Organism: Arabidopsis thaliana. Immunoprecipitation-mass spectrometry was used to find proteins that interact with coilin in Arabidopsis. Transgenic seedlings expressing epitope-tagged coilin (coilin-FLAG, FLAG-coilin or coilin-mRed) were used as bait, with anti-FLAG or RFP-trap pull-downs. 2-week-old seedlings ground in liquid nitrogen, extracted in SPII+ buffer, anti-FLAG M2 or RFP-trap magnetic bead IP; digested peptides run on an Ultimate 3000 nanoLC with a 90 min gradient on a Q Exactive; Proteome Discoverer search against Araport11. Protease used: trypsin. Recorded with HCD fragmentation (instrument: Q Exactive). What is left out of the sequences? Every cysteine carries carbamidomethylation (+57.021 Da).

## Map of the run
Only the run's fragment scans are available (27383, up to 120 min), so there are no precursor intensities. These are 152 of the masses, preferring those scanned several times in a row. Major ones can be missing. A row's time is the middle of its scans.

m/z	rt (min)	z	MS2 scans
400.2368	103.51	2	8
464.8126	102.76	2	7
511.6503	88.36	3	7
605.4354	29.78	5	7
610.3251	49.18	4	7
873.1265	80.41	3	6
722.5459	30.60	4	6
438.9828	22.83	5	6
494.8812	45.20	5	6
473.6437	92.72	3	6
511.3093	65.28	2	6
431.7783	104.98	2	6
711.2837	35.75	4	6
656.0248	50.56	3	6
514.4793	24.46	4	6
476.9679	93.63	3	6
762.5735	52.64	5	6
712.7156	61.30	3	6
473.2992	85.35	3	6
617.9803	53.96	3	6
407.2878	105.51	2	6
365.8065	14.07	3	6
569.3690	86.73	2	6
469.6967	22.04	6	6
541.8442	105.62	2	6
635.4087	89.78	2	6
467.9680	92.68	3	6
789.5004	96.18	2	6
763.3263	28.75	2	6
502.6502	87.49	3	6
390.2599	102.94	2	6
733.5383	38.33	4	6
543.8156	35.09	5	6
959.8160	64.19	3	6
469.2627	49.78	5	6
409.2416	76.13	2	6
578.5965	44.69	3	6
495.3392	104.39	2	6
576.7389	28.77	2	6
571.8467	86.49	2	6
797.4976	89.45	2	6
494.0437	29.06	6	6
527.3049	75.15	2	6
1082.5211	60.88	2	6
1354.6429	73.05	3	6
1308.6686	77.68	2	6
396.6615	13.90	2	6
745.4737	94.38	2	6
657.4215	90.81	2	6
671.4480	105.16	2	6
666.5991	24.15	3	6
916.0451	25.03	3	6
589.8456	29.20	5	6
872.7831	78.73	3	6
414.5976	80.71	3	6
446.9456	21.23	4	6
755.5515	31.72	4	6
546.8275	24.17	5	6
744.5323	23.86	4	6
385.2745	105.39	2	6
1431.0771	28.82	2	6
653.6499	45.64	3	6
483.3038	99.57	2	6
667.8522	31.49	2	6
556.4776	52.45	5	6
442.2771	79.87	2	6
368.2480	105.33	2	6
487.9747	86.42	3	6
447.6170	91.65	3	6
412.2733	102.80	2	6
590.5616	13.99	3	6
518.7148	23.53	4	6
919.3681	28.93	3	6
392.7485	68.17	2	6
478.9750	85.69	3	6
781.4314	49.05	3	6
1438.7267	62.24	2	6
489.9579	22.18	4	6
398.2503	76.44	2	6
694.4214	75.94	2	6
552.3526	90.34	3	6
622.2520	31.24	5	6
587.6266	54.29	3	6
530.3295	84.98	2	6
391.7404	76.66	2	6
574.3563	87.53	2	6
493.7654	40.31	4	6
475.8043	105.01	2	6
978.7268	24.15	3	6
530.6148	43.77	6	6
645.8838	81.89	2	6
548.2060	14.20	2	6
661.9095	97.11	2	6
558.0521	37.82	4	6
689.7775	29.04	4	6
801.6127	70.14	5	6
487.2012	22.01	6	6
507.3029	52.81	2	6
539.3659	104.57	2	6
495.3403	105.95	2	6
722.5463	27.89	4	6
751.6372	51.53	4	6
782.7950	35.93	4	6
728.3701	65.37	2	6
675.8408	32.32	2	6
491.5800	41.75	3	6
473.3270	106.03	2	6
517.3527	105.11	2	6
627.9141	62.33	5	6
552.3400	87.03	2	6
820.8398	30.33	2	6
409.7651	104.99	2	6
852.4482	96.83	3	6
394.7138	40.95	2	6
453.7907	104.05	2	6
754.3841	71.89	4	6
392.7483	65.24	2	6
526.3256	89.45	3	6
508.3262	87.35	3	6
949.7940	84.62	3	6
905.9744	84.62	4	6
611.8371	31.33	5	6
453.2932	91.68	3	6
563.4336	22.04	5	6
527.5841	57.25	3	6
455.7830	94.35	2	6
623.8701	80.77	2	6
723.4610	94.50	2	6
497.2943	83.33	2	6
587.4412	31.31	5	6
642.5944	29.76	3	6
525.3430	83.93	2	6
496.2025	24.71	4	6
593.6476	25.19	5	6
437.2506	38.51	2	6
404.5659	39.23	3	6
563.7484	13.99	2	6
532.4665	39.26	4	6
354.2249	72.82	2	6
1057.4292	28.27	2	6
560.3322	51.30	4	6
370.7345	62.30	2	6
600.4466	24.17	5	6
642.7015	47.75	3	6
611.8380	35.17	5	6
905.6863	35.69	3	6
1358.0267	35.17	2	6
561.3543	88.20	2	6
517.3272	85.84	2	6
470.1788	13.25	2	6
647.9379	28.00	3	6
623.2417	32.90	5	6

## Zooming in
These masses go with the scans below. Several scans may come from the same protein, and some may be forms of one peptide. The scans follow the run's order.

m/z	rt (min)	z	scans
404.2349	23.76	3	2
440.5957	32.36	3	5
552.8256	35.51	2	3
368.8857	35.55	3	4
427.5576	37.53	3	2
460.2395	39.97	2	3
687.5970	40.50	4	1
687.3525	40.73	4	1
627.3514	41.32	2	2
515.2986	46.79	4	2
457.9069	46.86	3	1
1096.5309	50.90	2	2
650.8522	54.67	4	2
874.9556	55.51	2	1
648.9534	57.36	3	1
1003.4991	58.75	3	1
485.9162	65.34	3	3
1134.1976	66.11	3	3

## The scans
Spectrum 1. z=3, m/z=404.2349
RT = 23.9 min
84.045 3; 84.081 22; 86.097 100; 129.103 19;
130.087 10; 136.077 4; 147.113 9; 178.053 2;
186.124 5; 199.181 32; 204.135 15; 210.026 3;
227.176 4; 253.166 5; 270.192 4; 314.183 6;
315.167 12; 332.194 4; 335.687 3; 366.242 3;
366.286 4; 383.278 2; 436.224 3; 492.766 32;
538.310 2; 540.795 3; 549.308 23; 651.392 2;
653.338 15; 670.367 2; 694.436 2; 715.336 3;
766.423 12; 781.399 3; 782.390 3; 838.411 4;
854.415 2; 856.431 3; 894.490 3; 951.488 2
ID: LLLRGPNDQGK, probability 99%
From: hypothetical protein (AT9943_LOCUS17021, A0A7G2F1H0)
Explained peaks:
84.045 3 "Imm-Q-NH3"; 84.081 22 "Imm-K-NH3"; 86.097 100 "Imm-L/I"; 129.103 19 "y1-H2O+";
130.087 10 "y1-NH3+"; 136.077 4 "?"; 147.113 9 "y1+"; 178.053 2 "?";
186.124 5 "y2-H2O+"; 199.181 32 "a2+"; 204.135 15 "y2+"; 210.026 3 "?";
227.176 4 "b2+"; 253.166 5 "?"; 270.192 4 "internal LR"; 314.183 6 "y3-H2O+";
315.167 12 "y3-NH3+"; 332.194 4 "y3+"; 335.687 3 "?"; 366.242 3 "?";
366.286 4 "?"; 383.278 2 "internal LLR"; 436.224 3 "y8++"; 492.766 32 "y9++";
538.310 2 "?"; 540.795 3 "y10-NH3++"; 549.308 23 "y10++"; 651.392 2 "?";
653.338 15 "?"; 670.367 2 "?"; 694.436 2 "?"; 715.336 3 "y7+";
766.423 12 "?"; 781.399 3 "?"; 782.390 3 "?"; 838.411 4 "?";
854.415 2 "y8-NH3+"; 856.431 3 "?"; 894.490 3 "?"; 951.488 2 "?"

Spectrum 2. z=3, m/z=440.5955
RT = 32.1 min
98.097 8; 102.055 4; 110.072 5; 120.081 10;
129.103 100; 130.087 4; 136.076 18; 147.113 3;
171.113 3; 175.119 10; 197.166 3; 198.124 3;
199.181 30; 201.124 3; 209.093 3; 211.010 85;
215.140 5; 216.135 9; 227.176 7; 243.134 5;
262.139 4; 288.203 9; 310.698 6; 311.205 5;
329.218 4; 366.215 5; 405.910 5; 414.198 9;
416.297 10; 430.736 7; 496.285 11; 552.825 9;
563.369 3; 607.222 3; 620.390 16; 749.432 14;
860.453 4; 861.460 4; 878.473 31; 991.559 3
ID: SKLIEEGFKIR, probability 99%
From: hypothetical protein (AT9943_LOCUS17021, A0A7G2F1H0)
Explained peaks:
98.097 8 "?"; 102.055 4 "Imm-E"; 110.072 5 "?"; 120.081 10 "Imm-F";
129.103 100 "?"; 130.087 4 "?"; 136.076 18 "?"; 147.113 3 "?";
171.113 3 "?"; 175.119 10 "y1+"; 197.166 3 "?"; 198.124 3 "b2-H2O+";
199.181 30 "?"; 201.124 3 "?"; 209.093 3 "?"; 211.010 85 "?";
215.140 5 "?"; 216.135 9 "b2+"; 227.176 7 "?"; 243.134 5 "?";
262.139 4 "?"; 288.203 9 "y2+"; 310.698 6 "y5++"; 311.205 5 "b3-H2O+";
329.218 4 "b3+"; 366.215 5 "y6-H2O++"; 405.910 5 "?"; 414.198 9 "?";
416.297 10 "y3+"; 430.736 7 "y7-H2O++"; 496.285 11 "y8++"; 552.825 9 "y9++";
563.369 3 "y4+"; 607.222 3 "?"; 620.390 16 "y5+"; 749.432 14 "y6+";
860.453 4 "?"; 861.460 4 "?"; 878.473 31 "y7+"; 991.559 3 "y8+"

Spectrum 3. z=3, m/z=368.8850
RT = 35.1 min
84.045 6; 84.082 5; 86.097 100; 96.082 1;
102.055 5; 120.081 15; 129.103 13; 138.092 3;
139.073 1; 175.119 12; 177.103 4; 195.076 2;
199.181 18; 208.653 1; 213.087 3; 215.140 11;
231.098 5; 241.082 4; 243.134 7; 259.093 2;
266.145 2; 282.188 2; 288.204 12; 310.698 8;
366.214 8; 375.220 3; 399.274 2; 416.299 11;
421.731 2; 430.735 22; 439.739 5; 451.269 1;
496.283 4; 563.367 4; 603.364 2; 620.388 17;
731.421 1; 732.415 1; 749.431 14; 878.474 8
Compared with scan 2, the neutral mass is about 215.13 Da lighter. The peaks in common include that scan's y2+, y3+, y4+, y5+, y5++, y6+, y7+ and y8++.
ID: LIEEGFKIR, probability 99%
From: hypothetical protein (AT9943_LOCUS17021, A0A7G2F1H0)
Explained peaks:
84.045 6 "Imm-E-H2O"; 84.082 5 "Imm-K-NH3"; 86.097 100 "Imm-L/I"; 96.082 1 "?";
102.055 5 "Imm-E"; 120.081 15 "Imm-F"; 129.103 13 "?"; 138.092 3 "?";
139.073 1 "?"; 175.119 12 "y1+"; 177.103 4 "?"; 195.076 2 "?";
199.181 18 "a2+"; 208.653 1 "y3++"; 213.087 3 "?"; 215.140 11 "internal IE-CO";
231.098 5 "internal EE-CO"; 241.082 4 "internal EE-H2O"; 243.134 7 "internal IE"; 259.093 2 "internal EE";
266.145 2 "?"; 282.188 2 "y4++"; 288.204 12 "y2+"; 310.698 8 "y5++";
366.214 8 "y6-H2O++"; 375.220 3 "y6++"; 399.274 2 "y3-NH3+"; 416.299 11 "y3+";
421.731 2 "?"; 430.735 22 "y7-H2O++"; 439.739 5 "y7++"; 451.269 1 "?";
496.283 4 "y8++"; 563.367 4 "y4+"; 603.364 2 "y5-NH3+"; 620.388 17 "y5+";
731.421 1 "y6-H2O+"; 732.415 1 "?"; 749.431 14 "y6+"; 878.474 8 "y7+"

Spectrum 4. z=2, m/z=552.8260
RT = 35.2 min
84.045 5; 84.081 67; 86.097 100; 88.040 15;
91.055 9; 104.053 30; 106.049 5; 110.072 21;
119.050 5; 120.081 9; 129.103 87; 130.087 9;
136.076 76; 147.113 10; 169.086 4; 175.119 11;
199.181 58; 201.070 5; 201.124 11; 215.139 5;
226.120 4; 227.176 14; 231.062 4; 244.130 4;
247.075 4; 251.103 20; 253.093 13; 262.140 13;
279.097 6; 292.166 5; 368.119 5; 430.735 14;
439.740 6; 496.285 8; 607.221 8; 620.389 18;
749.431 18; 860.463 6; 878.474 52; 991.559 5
Same neutral mass as scan 3, at another charge and at about the same time. Shared peaks include that scan's y1+, y5+, y6+, y7+, y7++ and y8++.
ID: LIEEGFKIR, probability 99%
From: hypothetical protein (AT9943_LOCUS17021, A0A7G2F1H0)
Explained peaks:
84.045 5 "Imm-E-H2O"; 84.081 67 "Imm-K-NH3"; 86.097 100 "Imm-L/I"; 88.040 15 "?";
91.055 9 "?"; 104.053 30 "?"; 106.049 5 "?"; 110.072 21 "?";
119.050 5 "?"; 120.081 9 "Imm-F"; 129.103 87 "?"; 130.087 9 "?";
136.076 76 "?"; 147.113 10 "?"; 169.086 4 "?"; 175.119 11 "y1+";
199.181 58 "a2+"; 201.070 5 "?"; 201.124 11 "?"; 215.139 5 "?";
226.120 4 "?"; 227.176 14 "b2+"; 231.062 4 "?"; 244.130 4 "?";
247.075 4 "?"; 251.103 20 "?"; 253.093 13 "?"; 262.140 13 "?";
279.097 6 "?"; 292.166 5 "?"; 368.119 5 "?"; 430.735 14 "y7-H2O++";
439.740 6 "y7++"; 496.285 8 "y8++"; 607.221 8 "?"; 620.389 18 "y5+";
749.431 18 "y6+"; 860.463 6 "y7-H2O+"; 878.474 52 "y7+"; 991.559 5 "y8+"

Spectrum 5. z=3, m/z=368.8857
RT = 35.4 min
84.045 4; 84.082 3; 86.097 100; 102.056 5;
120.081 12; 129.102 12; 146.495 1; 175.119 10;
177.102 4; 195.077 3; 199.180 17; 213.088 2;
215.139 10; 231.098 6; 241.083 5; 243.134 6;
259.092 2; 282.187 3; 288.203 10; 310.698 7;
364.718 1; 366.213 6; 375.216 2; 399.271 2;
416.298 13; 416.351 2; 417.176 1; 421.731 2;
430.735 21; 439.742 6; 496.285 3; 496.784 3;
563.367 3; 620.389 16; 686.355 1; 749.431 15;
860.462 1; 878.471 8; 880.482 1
The same precursor as scan 3 and at about the same time. The peaks in common include scan 3's y4++, y5+, y5++, y6+, y6++, y7+, y7++ and y8++.
ID: LIEEGFKIR, probability 99%
From: hypothetical protein (AT9943_LOCUS17021, A0A7G2F1H0)
Explained peaks:
84.045 4 "Imm-E-H2O"; 84.082 3 "Imm-K-NH3"; 86.097 100 "Imm-L/I"; 102.056 5 "Imm-E";
120.081 12 "Imm-F"; 129.102 12 "?"; 146.495 1 "?"; 175.119 10 "y1+";
177.102 4 "?"; 195.077 3 "?"; 199.180 17 "a2+"; 213.088 2 "?";
215.139 10 "internal IE-CO"; 231.098 6 "internal EE-CO"; 241.083 5 "internal EE-H2O"; 243.134 6 "internal IE";
259.092 2 "internal EE"; 282.187 3 "y4++"; 288.203 10 "y2+"; 310.698 7 "y5++";
364.718 1 "?"; 366.213 6 "y6-H2O++"; 375.216 2 "y6++"; 399.271 2 "y3-NH3+";
416.298 13 "y3+"; 416.351 2 "?"; 417.176 1 "?"; 421.731 2 "?";
430.735 21 "y7-H2O++"; 439.742 6 "y7++"; 496.285 3 "y8++"; 496.784 3 "y8++ isotope";
563.367 3 "y4+"; 620.389 16 "y5+"; 686.355 1 "?"; 749.431 15 "y6+";
860.462 1 "y7-H2O+"; 878.471 8 "y7+"; 880.482 1 "?"

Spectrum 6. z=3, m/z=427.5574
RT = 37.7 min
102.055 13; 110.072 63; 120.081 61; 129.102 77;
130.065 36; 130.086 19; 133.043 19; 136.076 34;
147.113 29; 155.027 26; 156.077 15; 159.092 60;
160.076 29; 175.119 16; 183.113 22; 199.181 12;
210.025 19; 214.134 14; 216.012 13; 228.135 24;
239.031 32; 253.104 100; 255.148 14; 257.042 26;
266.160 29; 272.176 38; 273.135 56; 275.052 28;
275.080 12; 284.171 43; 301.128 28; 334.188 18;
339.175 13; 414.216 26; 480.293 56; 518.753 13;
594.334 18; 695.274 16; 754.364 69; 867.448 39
ID: INWICNPVHK, probability 99%
From: Large ribosomal subunit protein eL15z (RPL15A, O23515) (or a close relative)
Explained peaks:
102.055 13 "?"; 110.072 63 "Imm-H"; 120.081 61 "?"; 129.102 77 "y1-H2O+";
130.065 36 "?"; 130.086 19 "y1-NH3+"; 133.043 19 "Imm-C(cam)"; 136.076 34 "?";
147.113 29 "y1+"; 155.027 26 "?"; 156.077 15 "?"; 159.092 60 "Imm-W";
160.076 29 "?"; 175.119 16 "?"; 183.113 22 "?"; 199.181 12 "?";
210.025 19 "?"; 214.134 14 "?"; 216.012 13 "?"; 228.135 24 "b2+";
239.031 32 "?"; 253.104 100 "?"; 255.148 14 "?"; 257.042 26 "?";
266.160 29 "y2-H2O+"; 272.176 38 "?"; 273.135 56 "?"; 275.052 28 "?";
275.080 12 "?"; 284.171 43 "y2+"; 301.128 28 "?"; 334.188 18 "internal PVH";
339.175 13 "?"; 414.216 26 "b3+"; 480.293 56 "y4+"; 518.753 13 "y8-NH3++";
594.334 18 "y5+"; 695.274 16 "?"; 754.364 69 "y6+"; 867.448 39 "y7+"

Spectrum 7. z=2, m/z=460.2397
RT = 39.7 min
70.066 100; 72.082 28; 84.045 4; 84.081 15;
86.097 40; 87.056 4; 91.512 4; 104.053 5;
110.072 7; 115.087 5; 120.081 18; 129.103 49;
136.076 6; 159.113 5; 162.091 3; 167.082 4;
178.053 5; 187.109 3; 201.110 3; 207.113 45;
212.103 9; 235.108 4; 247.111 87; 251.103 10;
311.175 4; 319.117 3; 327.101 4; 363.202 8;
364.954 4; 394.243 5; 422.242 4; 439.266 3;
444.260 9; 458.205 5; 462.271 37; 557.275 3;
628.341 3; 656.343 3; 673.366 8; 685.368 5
ID: SFKVPNPM, probability 95%
From: hypothetical protein (AT9943_LOCUS17021, A0A7G2F1H0)
Explained peaks:
70.066 100 "Imm-P"; 72.082 28 "Imm-V"; 84.045 4 "?"; 84.081 15 "Imm-K-NH3";
86.097 40 "?"; 87.056 4 "Imm-N"; 91.512 4 "?"; 104.053 5 "Imm-M";
110.072 7 "?"; 115.087 5 "?"; 120.081 18 "Imm-F"; 129.103 49 "?";
136.076 6 "?"; 159.113 5 "?"; 162.091 3 "?"; 167.082 4 "?";
178.053 5 "?"; 187.109 3 "?"; 201.110 3 "?"; 207.113 45 "a2+";
212.103 9 "internal PN"; 235.108 4 "b2+"; 247.111 87 "y2+"; 251.103 10 "?";
311.175 4 "?"; 319.117 3 "?"; 327.101 4 "?"; 363.202 8 "b3+";
364.954 4 "?"; 394.243 5 "?"; 422.242 4 "?"; 439.266 3 "internal KVPN";
444.260 9 "b4-H2O+"; 458.205 5 "y4+"; 462.271 37 "b4+"; 557.275 3 "y5+";
628.341 3 "?"; 656.343 3 "b6-NH3+"; 673.366 8 "b6+"; 685.368 5 "y6+"

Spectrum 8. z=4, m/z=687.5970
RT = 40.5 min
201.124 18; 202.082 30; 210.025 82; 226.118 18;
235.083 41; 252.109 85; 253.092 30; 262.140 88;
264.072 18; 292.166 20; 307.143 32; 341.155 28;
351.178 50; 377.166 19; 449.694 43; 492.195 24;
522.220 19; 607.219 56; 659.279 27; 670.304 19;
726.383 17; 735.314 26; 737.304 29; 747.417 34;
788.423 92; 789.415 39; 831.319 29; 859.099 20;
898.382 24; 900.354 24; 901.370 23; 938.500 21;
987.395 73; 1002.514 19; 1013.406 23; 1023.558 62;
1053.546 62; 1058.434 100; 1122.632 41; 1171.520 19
ID: TADGDEGGKHQLITATVN(deam)GGKLYICK, probability 55%
From: Oxygen-evolving enhancer protein 2-1, chloroplastic (PSBP1, Q42029) (or a close relative), if the peptide is right
Explained peaks:
201.124 18 "?"; 202.082 30 "?"; 210.025 82 "?"; 226.118 18 "?";
235.083 41 "?"; 252.109 85 "?"; 253.092 30 "?"; 262.140 88 "?";
264.072 18 "?"; 292.166 20 "?"; 307.143 32 "y2+"; 341.155 28 "?";
351.178 50 "?"; 377.166 19 "?"; 449.694 43 "?"; 492.195 24 "?";
522.220 19 "?"; 607.219 56 "?"; 659.279 27 "?"; 670.304 19 "?";
726.383 17 "?"; 735.314 26 "?"; 737.304 29 "?"; 747.417 34 "?";
788.423 92 "?"; 789.415 39 "?"; 831.319 29 "?"; 859.099 20 "y24+++";
898.382 24 "?"; 900.354 24 "?"; 901.370 23 "?"; 938.500 21 "y8+";
987.395 73 "?"; 1002.514 19 "?"; 1013.406 23 "?"; 1023.558 62 "?";
1053.546 62 "y9+"; 1058.434 100 "?"; 1122.632 41 "?"; 1171.520 19 "?"

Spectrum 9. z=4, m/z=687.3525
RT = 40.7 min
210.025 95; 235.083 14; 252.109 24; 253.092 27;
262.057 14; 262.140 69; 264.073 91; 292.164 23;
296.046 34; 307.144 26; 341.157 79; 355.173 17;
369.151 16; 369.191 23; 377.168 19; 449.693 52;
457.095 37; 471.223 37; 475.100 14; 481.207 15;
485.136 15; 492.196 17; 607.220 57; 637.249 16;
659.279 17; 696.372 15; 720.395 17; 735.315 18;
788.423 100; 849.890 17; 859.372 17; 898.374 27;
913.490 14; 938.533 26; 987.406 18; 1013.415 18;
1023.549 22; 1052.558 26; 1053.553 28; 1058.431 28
ID: TADGDEGGKHQLITATVNGGKLYICK, probability 60%
From: Oxygen-evolving enhancer protein 2-1, chloroplastic (PSBP1, Q42029) (or a close relative), if the peptide is right
Explained peaks:
210.025 95 "?"; 235.083 14 "?"; 252.109 24 "?"; 253.092 27 "?";
262.057 14 "?"; 262.140 69 "?"; 264.073 91 "?"; 292.164 23 "?";
296.046 34 "?"; 307.144 26 "y2+"; 341.157 79 "?"; 355.173 17 "?";
369.151 16 "?"; 369.191 23 "?"; 377.168 19 "?"; 449.693 52 "?";
457.095 37 "?"; 471.223 37 "?"; 475.100 14 "?"; 481.207 15 "?";
485.136 15 "?"; 492.196 17 "?"; 607.220 57 "?"; 637.249 16 "?";
659.279 17 "?"; 696.372 15 "y5+"; 720.395 17 "?"; 735.315 18 "?";
788.423 100 "?"; 849.890 17 "?"; 859.372 17 "?"; 898.374 27 "?";
913.490 14 "?"; 938.533 26 "?"; 987.406 18 "?"; 1013.415 18 "?";
1023.549 22 "?"; 1052.558 26 "y9+"; 1053.553 28 "y9+ isotope"; 1058.431 28 "?"

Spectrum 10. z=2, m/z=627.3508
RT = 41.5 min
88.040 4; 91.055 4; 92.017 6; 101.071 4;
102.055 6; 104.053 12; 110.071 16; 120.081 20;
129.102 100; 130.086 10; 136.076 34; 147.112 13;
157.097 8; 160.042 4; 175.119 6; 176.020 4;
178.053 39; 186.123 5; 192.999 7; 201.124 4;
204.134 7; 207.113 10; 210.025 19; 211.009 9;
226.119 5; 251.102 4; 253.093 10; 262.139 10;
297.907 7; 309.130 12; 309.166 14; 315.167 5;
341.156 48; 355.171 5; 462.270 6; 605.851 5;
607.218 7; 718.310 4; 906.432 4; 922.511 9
ID: (carb)-LLLRGPNDQGK, probability 40%
From: hypothetical protein (AT9943_LOCUS17021, A0A7G2F1H0), if the peptide is right
Explained peaks:
88.040 4 "Imm-D"; 91.055 4 "?"; 92.017 6 "?"; 101.071 4 "Imm-Q";
102.055 6 "?"; 104.053 12 "?"; 110.071 16 "?"; 120.081 20 "?";
129.102 100 "a1+"; 130.086 10 "y1-NH3+"; 136.076 34 "?"; 147.112 13 "y1+";
157.097 8 "b1+"; 160.042 4 "?"; 175.119 6 "?"; 176.020 4 "?";
178.053 39 "?"; 186.123 5 "y2-H2O+"; 192.999 7 "?"; 201.124 4 "?";
204.134 7 "y2+"; 207.113 10 "?"; 210.025 19 "?"; 211.009 9 "?";
226.119 5 "?"; 251.102 4 "?"; 253.093 10 "?"; 262.139 10 "?";
297.907 7 "?"; 309.130 12 "?"; 309.166 14 "?"; 315.167 5 "y3-NH3+";
341.156 48 "?"; 355.171 5 "?"; 462.270 6 "?"; 605.851 5 "?";
607.218 7 "?"; 718.310 4 "?"; 906.432 4 "?"; 922.511 9 "b8+"

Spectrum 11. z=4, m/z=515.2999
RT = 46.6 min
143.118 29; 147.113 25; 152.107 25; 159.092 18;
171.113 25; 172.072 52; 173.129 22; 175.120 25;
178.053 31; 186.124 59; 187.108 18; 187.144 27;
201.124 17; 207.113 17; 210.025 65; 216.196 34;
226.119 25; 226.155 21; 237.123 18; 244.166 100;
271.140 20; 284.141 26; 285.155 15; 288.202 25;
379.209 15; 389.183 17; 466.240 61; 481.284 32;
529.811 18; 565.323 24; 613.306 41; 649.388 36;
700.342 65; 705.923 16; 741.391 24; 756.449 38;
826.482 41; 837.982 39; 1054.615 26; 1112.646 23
ID: LGNVYTIGKGTKPWVSLPK, probability 99%
From: Small ribosomal subunit protein eS4z (RPS4A, Q93VH9) (or a close relative)
Explained peaks:
143.118 29 "a2+"; 147.113 25 "y1+"; 152.107 25 "?"; 159.092 18 "Imm-W";
171.113 25 "b2+"; 172.072 52 "?"; 173.129 22 "?"; 175.120 25 "?";
178.053 31 "?"; 186.124 59 "?"; 187.108 18 "?"; 187.144 27 "?";
201.124 17 "?"; 207.113 17 "?"; 210.025 65 "?"; 216.196 34 "?";
226.119 25 "?"; 226.155 21 "y2-H2O+"; 237.123 18 "?"; 244.166 100 "y2+";
271.140 20 "internal GNV"; 284.141 26 "?"; 285.155 15 "b3+"; 288.202 25 "?";
379.209 15 "?"; 389.183 17 "?"; 466.240 61 "?"; 481.284 32 "?";
529.811 18 "?"; 565.323 24 "?"; 613.306 41 "?"; 649.388 36 "y12++";
700.342 65 "?"; 705.923 16 "y13++"; 741.391 24 "?"; 756.449 38 "y14++";
826.482 41 "y7+"; 837.982 39 "y15++"; 1054.615 26 "?"; 1112.646 23 "y10+"
Further peaks fit a co-eluting peptide: TKKPWSLSFSFGR, charge 3, m/z 514.28; its peaks: y1+ (175.120), y3+ (379.209), y4+ (466.240), y5+ (613.306), y6+ (700.342)

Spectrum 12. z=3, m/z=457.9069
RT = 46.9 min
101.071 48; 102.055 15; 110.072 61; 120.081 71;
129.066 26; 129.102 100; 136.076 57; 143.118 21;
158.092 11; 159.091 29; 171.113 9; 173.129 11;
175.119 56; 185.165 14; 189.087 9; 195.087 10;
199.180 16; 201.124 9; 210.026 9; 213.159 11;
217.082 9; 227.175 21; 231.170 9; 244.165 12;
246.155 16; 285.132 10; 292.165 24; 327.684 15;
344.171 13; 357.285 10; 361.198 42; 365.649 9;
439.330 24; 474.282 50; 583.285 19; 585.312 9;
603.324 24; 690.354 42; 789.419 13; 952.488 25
ID: GAYKYVSELWR, probability 99%
From: Large ribosomal subunit protein eL15z (RPL15A, O23515) (or a close relative)
Explained peaks:
101.071 48 "a2+"; 102.055 15 "Imm-E"; 110.072 61 "?"; 120.081 71 "?";
129.066 26 "b2+"; 129.102 100 "?"; 136.076 57 "Imm-Y"; 143.118 21 "?";
158.092 11 "y1-NH3+"; 159.091 29 "Imm-W"; 171.113 9 "?"; 173.129 11 "?";
175.119 56 "y1+"; 185.165 14 "?"; 189.087 9 "internal SE-CO"; 195.087 10 "?";
199.180 16 "?"; 201.124 9 "?"; 210.026 9 "?"; 213.159 11 "?";
217.082 9 "internal SE"; 227.175 21 "?"; 231.170 9 "?"; 244.165 12 "?";
246.155 16 "?"; 285.132 10 "?"; 292.165 24 "internal YK"; 327.684 15 "?";
344.171 13 "y2-NH3+"; 357.285 10 "?"; 361.198 42 "y2+"; 365.649 9 "?";
439.330 24 "?"; 474.282 50 "y3+"; 583.285 19 "b5+"; 585.312 9 "y4-H2O+";
603.324 24 "y4+"; 690.354 42 "y5+"; 789.419 13 "y6+"; 952.488 25 "y7+"

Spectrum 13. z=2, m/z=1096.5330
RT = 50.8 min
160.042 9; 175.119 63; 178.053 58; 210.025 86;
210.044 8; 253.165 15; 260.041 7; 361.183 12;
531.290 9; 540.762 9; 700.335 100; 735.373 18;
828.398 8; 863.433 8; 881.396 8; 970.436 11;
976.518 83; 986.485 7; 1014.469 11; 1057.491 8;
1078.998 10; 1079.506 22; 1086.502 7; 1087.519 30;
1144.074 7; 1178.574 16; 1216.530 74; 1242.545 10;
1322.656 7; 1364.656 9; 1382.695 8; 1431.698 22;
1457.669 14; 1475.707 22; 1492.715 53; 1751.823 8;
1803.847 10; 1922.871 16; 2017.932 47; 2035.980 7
ID: IRGNSGDQWSDLQGFAVADR, probability 99%
From: hypothetical protein (AT9943_LOCUS17021, A0A7G2F1H0)
Explained peaks:
160.042 9 "?"; 175.119 63 "y1+"; 178.053 58 "?"; 210.025 86 "?";
210.044 8 "?"; 253.165 15 "b2-NH3+"; 260.041 7 "?"; 361.183 12 "y3+";
531.290 9 "y5+"; 540.762 9 "?"; 700.335 100 "b7+"; 735.373 18 "y7+";
828.398 8 "b8+"; 863.433 8 "y8+"; 881.396 8 "?"; 970.436 11 "?";
976.518 83 "y9+"; 986.485 7 "?"; 1014.469 11 "b9+"; 1057.491 8 "?";
1078.998 10 "?"; 1079.506 22 "?"; 1086.502 7 "?"; 1087.519 30 "precursor-H2O++";
1144.074 7 "?"; 1178.574 16 "y11+"; 1216.530 74 "b11+"; 1242.545 10 "?";
1322.656 7 "?"; 1364.656 9 "y12+"; 1382.695 8 "?"; 1431.698 22 "?";
1457.669 14 "b13+"; 1475.707 22 "?"; 1492.715 53 "y13+"; 1751.823 8 "?";
1803.847 10 "?"; 1922.871 16 "y18+"; 2017.932 47 "b19+"; 2035.980 7 "?"

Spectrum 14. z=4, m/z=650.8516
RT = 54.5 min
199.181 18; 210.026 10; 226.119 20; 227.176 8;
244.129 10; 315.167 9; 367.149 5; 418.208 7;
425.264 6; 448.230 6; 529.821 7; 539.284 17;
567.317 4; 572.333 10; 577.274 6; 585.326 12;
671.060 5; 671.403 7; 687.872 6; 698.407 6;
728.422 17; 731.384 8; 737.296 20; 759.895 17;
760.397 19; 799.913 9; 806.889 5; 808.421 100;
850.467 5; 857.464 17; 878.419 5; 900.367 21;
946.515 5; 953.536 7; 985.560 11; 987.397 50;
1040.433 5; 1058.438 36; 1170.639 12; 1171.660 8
ID: LLEATGISTVPGSGFGQKEGVFHLR, probability 99%
From: Glutamate--glyoxylate aminotransferase 1 (GGAT1, Q9LR30) (or a close relative)
Explained peaks:
199.181 18 "a2+"; 210.026 10 "?"; 226.119 20 "?"; 227.176 8 "b2+";
244.129 10 "?"; 315.167 9 "internal KEG"; 367.149 5 "?"; 418.208 7 "?";
425.264 6 "y3+"; 448.230 6 "?"; 529.821 7 "?"; 539.284 17 "y15+++";
567.317 4 "b6-H2O+"; 572.333 10 "y4+"; 577.274 6 "?"; 585.326 12 "b6+";
671.060 5 "?"; 671.403 7 "y5+"; 687.872 6 "y12++"; 698.407 6 "b7+";
728.422 17 "y6+"; 731.384 8 "y13++"; 737.296 20 "?"; 759.895 17 "y14++";
760.397 19 "y14++ isotope"; 799.913 9 "y15-NH3++"; 806.889 5 "?"; 808.421 100 "y15++";
850.467 5 "?"; 857.464 17 "y7+"; 878.419 5 "?"; 900.367 21 "?";
946.515 5 "?"; 953.536 7 "?"; 985.560 11 "b10+"; 987.397 50 "?";
1040.433 5 "?"; 1058.438 36 "?"; 1170.639 12 "y10+"; 1171.660 8 "?"

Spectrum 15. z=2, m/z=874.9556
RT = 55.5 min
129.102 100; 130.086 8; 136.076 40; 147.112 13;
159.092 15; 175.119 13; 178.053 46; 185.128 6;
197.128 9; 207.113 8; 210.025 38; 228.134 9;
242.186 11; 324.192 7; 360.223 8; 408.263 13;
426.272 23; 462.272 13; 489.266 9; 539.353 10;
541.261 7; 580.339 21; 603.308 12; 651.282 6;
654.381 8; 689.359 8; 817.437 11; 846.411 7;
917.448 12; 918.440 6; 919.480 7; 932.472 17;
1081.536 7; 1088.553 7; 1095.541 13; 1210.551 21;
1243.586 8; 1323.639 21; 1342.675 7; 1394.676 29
ID: (ac)-ALKALDYDTLNENVK, probability 95%
From: Glutamate--glyoxylate aminotransferase 1 (GGAT1, Q9LR30)
Explained peaks:
129.102 100 "y1-H2O+"; 130.086 8 "y1-NH3+"; 136.076 40 "Imm-Y"; 147.112 13 "y1+";
159.092 15 "?"; 175.119 13 "?"; 178.053 46 "?"; 185.128 6 "internal AL";
197.128 9 "?"; 207.113 8 "?"; 210.025 38 "?"; 228.134 9 "internal LN";
242.186 11 "internal LK"; 324.192 7 "?"; 360.223 8 "y3+"; 408.263 13 "b4-H2O+";
426.272 23 "b4+"; 462.272 13 "?"; 489.266 9 "y4+"; 539.353 10 "b5+";
541.261 7 "?"; 580.339 21 "?"; 603.308 12 "y5+"; 651.282 6 "?";
654.381 8 "b6+"; 689.359 8 "?"; 817.437 11 "b7+"; 846.411 7 "?";
917.448 12 "?"; 918.440 6 "?"; 919.480 7 "?"; 932.472 17 "b8+";
1081.536 7 "?"; 1088.553 7 "?"; 1095.541 13 "?"; 1210.551 21 "y10+";
1243.586 8 "?"; 1323.639 21 "y11+"; 1342.675 7 "?"; 1394.676 29 "y12+"

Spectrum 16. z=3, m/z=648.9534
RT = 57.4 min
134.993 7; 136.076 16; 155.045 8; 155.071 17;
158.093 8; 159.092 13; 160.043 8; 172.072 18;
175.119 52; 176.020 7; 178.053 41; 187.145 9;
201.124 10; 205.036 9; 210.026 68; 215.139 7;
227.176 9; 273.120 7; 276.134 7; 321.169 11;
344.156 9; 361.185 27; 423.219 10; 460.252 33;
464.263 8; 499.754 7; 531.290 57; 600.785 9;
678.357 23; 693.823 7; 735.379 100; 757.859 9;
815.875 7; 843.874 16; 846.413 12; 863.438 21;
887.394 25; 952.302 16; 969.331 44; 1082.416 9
Compared with scan 13, the neutral mass is about 247.21 Da lighter. Shared peaks include scan 13's y1+, y3+, y5+, y7+ and y8+. Shifted by that mass: that scan's b11+ to 969.331 (b9+ here).
ID: GNSGDQWSDLQGFAVADR with a sodium ion in place of a proton (+21.982 Da); the site is not settled, probability 90%
From: hypothetical protein (AT9943_LOCUS17021, A0A7G2F1H0)
Explained peaks:
134.993 7 "?"; 136.076 16 "?"; 155.045 8 "b2-NH3+"; 155.071 17 "?";
158.093 8 "y1-NH3+"; 159.092 13 "Imm-W"; 160.043 8 "?"; 172.072 18 "b2+";
175.119 52 "y1+"; 176.020 7 "?"; 178.053 41 "?"; 187.145 9 "?";
201.124 10 "?"; 205.036 9 "?"; 210.026 68 "?"; 215.139 7 "?";
227.176 9 "?"; 273.120 7 "y2-NH3+"; 276.134 7 "internal GFA"; 321.169 11 "?";
344.156 9 "y3-NH3+"; 361.185 27 "y3+"; 423.219 10 "y8-H2O++"; 460.252 33 "y4+";
464.263 8 "?"; 499.754 7 "?"; 531.290 57 "y5+"; 600.785 9 "y11++";
678.357 23 "y6+"; 693.823 7 "y12++"; 735.379 100 "y7+"; 757.859 9 "y13++";
815.875 7 "?"; 843.874 16 "y15++"; 846.413 12 "y8-NH3+"; 863.438 21 "y8+";
887.394 25 "y16++"; 952.302 16 "b9-NH3+"; 969.331 44 "b9+"; 1082.416 9 "b10+"

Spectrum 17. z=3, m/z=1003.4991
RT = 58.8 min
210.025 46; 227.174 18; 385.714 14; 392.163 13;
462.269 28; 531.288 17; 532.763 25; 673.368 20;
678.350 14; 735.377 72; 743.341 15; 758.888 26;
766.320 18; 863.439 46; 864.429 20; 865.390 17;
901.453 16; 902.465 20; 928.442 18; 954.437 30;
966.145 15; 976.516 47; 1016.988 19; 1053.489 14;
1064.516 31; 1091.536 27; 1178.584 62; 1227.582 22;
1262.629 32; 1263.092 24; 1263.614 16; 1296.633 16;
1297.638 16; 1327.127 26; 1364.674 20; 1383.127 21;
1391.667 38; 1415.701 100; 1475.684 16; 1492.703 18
Relative to scan 13, the neutral mass is about 816.42 Da heavier. Shared peaks include scan 13's y5+, y7+, y8+, y9+, y11+, y12+ and y13+.
ID: LIEEGFKIRGNSGDQWSDLQGFAVADR, probability 90%
From: hypothetical protein (AT9943_LOCUS17021, A0A7G2F1H0)
Explained peaks:
210.025 46 "?"; 227.174 18 "b2+"; 385.714 14 "?"; 392.163 13 "?";
462.269 28 "?"; 531.288 17 "y5+"; 532.763 25 "?"; 673.368 20 "?";
678.350 14 "y6+"; 735.377 72 "y7+"; 743.341 15 "?"; 758.888 26 "b14++";
766.320 18 "?"; 863.439 46 "y8+"; 864.429 20 "?"; 865.390 17 "?";
901.453 16 "?"; 902.465 20 "?"; 928.442 18 "?"; 954.437 30 "?";
966.145 15 "?"; 976.516 47 "y9+"; 1016.988 19 "b18++"; 1053.489 14 "?";
1064.516 31 "b19-H2O++"; 1091.536 27 "y10+"; 1178.584 62 "y11+"; 1227.582 22 "?";
1262.629 32 "y23++"; 1263.092 24 "?"; 1263.614 16 "?"; 1296.633 16 "?";
1297.638 16 "?"; 1327.127 26 "y24++"; 1364.674 20 "y12+"; 1383.127 21 "y25-NH3++";
1391.667 38 "y25++"; 1415.701 100 "?"; 1475.684 16 "y13-NH3+"; 1492.703 18 "y13+"

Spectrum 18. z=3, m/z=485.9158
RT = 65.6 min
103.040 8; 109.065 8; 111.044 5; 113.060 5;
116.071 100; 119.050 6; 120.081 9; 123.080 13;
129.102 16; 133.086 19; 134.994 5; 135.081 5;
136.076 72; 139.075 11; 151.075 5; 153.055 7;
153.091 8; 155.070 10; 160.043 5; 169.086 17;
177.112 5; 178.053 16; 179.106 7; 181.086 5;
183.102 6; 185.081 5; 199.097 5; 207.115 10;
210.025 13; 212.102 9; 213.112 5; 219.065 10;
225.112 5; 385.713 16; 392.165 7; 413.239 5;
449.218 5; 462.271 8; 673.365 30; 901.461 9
ID: SFKVPNPMYYIP, probability 90%
From: hypothetical protein (AT9943_LOCUS17021, A0A7G2F1H0)
Explained peaks:
103.040 8 "?"; 109.065 8 "?"; 111.044 5 "?"; 113.060 5 "?";
116.071 100 "y1+"; 119.050 6 "?"; 120.081 9 "Imm-F"; 123.080 13 "?";
129.102 16 "?"; 133.086 19 "?"; 134.994 5 "?"; 135.081 5 "?";
136.076 72 "Imm-Y"; 139.075 11 "?"; 151.075 5 "?"; 153.055 7 "?";
153.091 8 "?"; 155.070 10 "?"; 160.043 5 "?"; 169.086 17 "?";
177.112 5 "?"; 178.053 16 "?"; 179.106 7 "?"; 181.086 5 "?";
183.102 6 "?"; 185.081 5 "?"; 199.097 5 "?"; 207.115 10 "a2+";
210.025 13 "?"; 212.102 9 "internal PN"; 213.112 5 "?"; 219.065 10 "?";
225.112 5 "?"; 385.713 16 "b7++"; 392.165 7 "internal PMY"; 413.239 5 "?";
449.218 5 "?"; 462.271 8 "b4+"; 673.365 30 "b6+"; 901.461 9 "b8+"

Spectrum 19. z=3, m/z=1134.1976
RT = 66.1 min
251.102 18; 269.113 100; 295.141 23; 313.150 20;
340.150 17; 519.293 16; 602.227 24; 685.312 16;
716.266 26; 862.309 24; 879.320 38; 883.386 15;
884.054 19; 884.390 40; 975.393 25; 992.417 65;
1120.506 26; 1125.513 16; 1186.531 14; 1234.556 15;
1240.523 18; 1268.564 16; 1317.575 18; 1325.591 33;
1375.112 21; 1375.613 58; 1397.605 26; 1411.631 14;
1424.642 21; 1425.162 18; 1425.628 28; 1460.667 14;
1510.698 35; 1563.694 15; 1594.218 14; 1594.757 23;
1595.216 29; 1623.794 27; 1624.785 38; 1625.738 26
ID: not identified

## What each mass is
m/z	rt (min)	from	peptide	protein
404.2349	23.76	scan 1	LLLRGPNDQGK	hypothetical protein (A0A7G2F1H0)
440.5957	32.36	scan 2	SKLIEEGFKIR	hypothetical protein (A0A7G2F1H0)
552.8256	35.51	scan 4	LIEEGFKIR	hypothetical protein (A0A7G2F1H0)
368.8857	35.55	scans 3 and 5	LIEEGFKIR	hypothetical protein (A0A7G2F1H0)
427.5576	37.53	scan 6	INWICNPVHK	RPL15A (or a close relative)
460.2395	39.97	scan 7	SFKVPNPM	hypothetical protein (A0A7G2F1H0)
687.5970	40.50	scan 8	TADGDEGGKHQLITATVN(deam)GGKLYICK (uncertain)	PSBP1 (or a close relative), if the peptide is right
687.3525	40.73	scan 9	TADGDEGGKHQLITATVNGGKLYICK (uncertain)	PSBP1 (or a close relative), if the peptide is right
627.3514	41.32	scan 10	(carb)-LLLRGPNDQGK (only a guess)	hypothetical protein (A0A7G2F1H0), if the peptide is right
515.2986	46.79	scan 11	LGNVYTIGKGTKPWVSLPK	RPS4A (or a close relative)
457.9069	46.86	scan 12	GAYKYVSELWR	RPL15A (or a close relative)
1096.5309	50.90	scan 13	IRGNSGDQWSDLQGFAVADR	hypothetical protein (A0A7G2F1H0)
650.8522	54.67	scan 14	LLEATGISTVPGSGFGQKEGVFHLR	GGAT1 (or a close relative)
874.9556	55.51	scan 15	(ac)-ALKALDYDTLNENVK	GGAT1
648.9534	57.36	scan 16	GNSGDQWSDLQGFAVADR plus a sodium ion in place of a proton (+21.982 Da), site not determined	hypothetical protein (A0A7G2F1H0)
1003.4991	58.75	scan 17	LIEEGFKIRGNSGDQWSDLQGFAVADR	hypothetical protein (A0A7G2F1H0)
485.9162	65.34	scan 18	SFKVPNPMYYIP	hypothetical protein (A0A7G2F1H0)
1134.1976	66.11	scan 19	unassigned	-

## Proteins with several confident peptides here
- Scans 1, 2, 3, 4, 5, 7, 13, 16, 17 and 18: 8 peptides of hypothetical protein (AT9943_LOCUS17021, A0A7G2F1H0). These scans cover residues 440-450 and 461-501 of its 501 residues. Scan 10 may belong here too.
- Scans 6 and 12: 2 peptides of Large ribosomal subunit protein eL15z (RPL15A, O23515). These scans cover residues 2-12 and 148-157 of its 204 residues. Each could also come from a close relative.
- Scans 14 and 15: 2 peptides of Glutamate--glyoxylate aminotransferase 1 (GGAT1, Q9LR30). These scans cover residues 2-16 and 420-444 of its 481 residues. 1 of the peptides could also come from a close relative.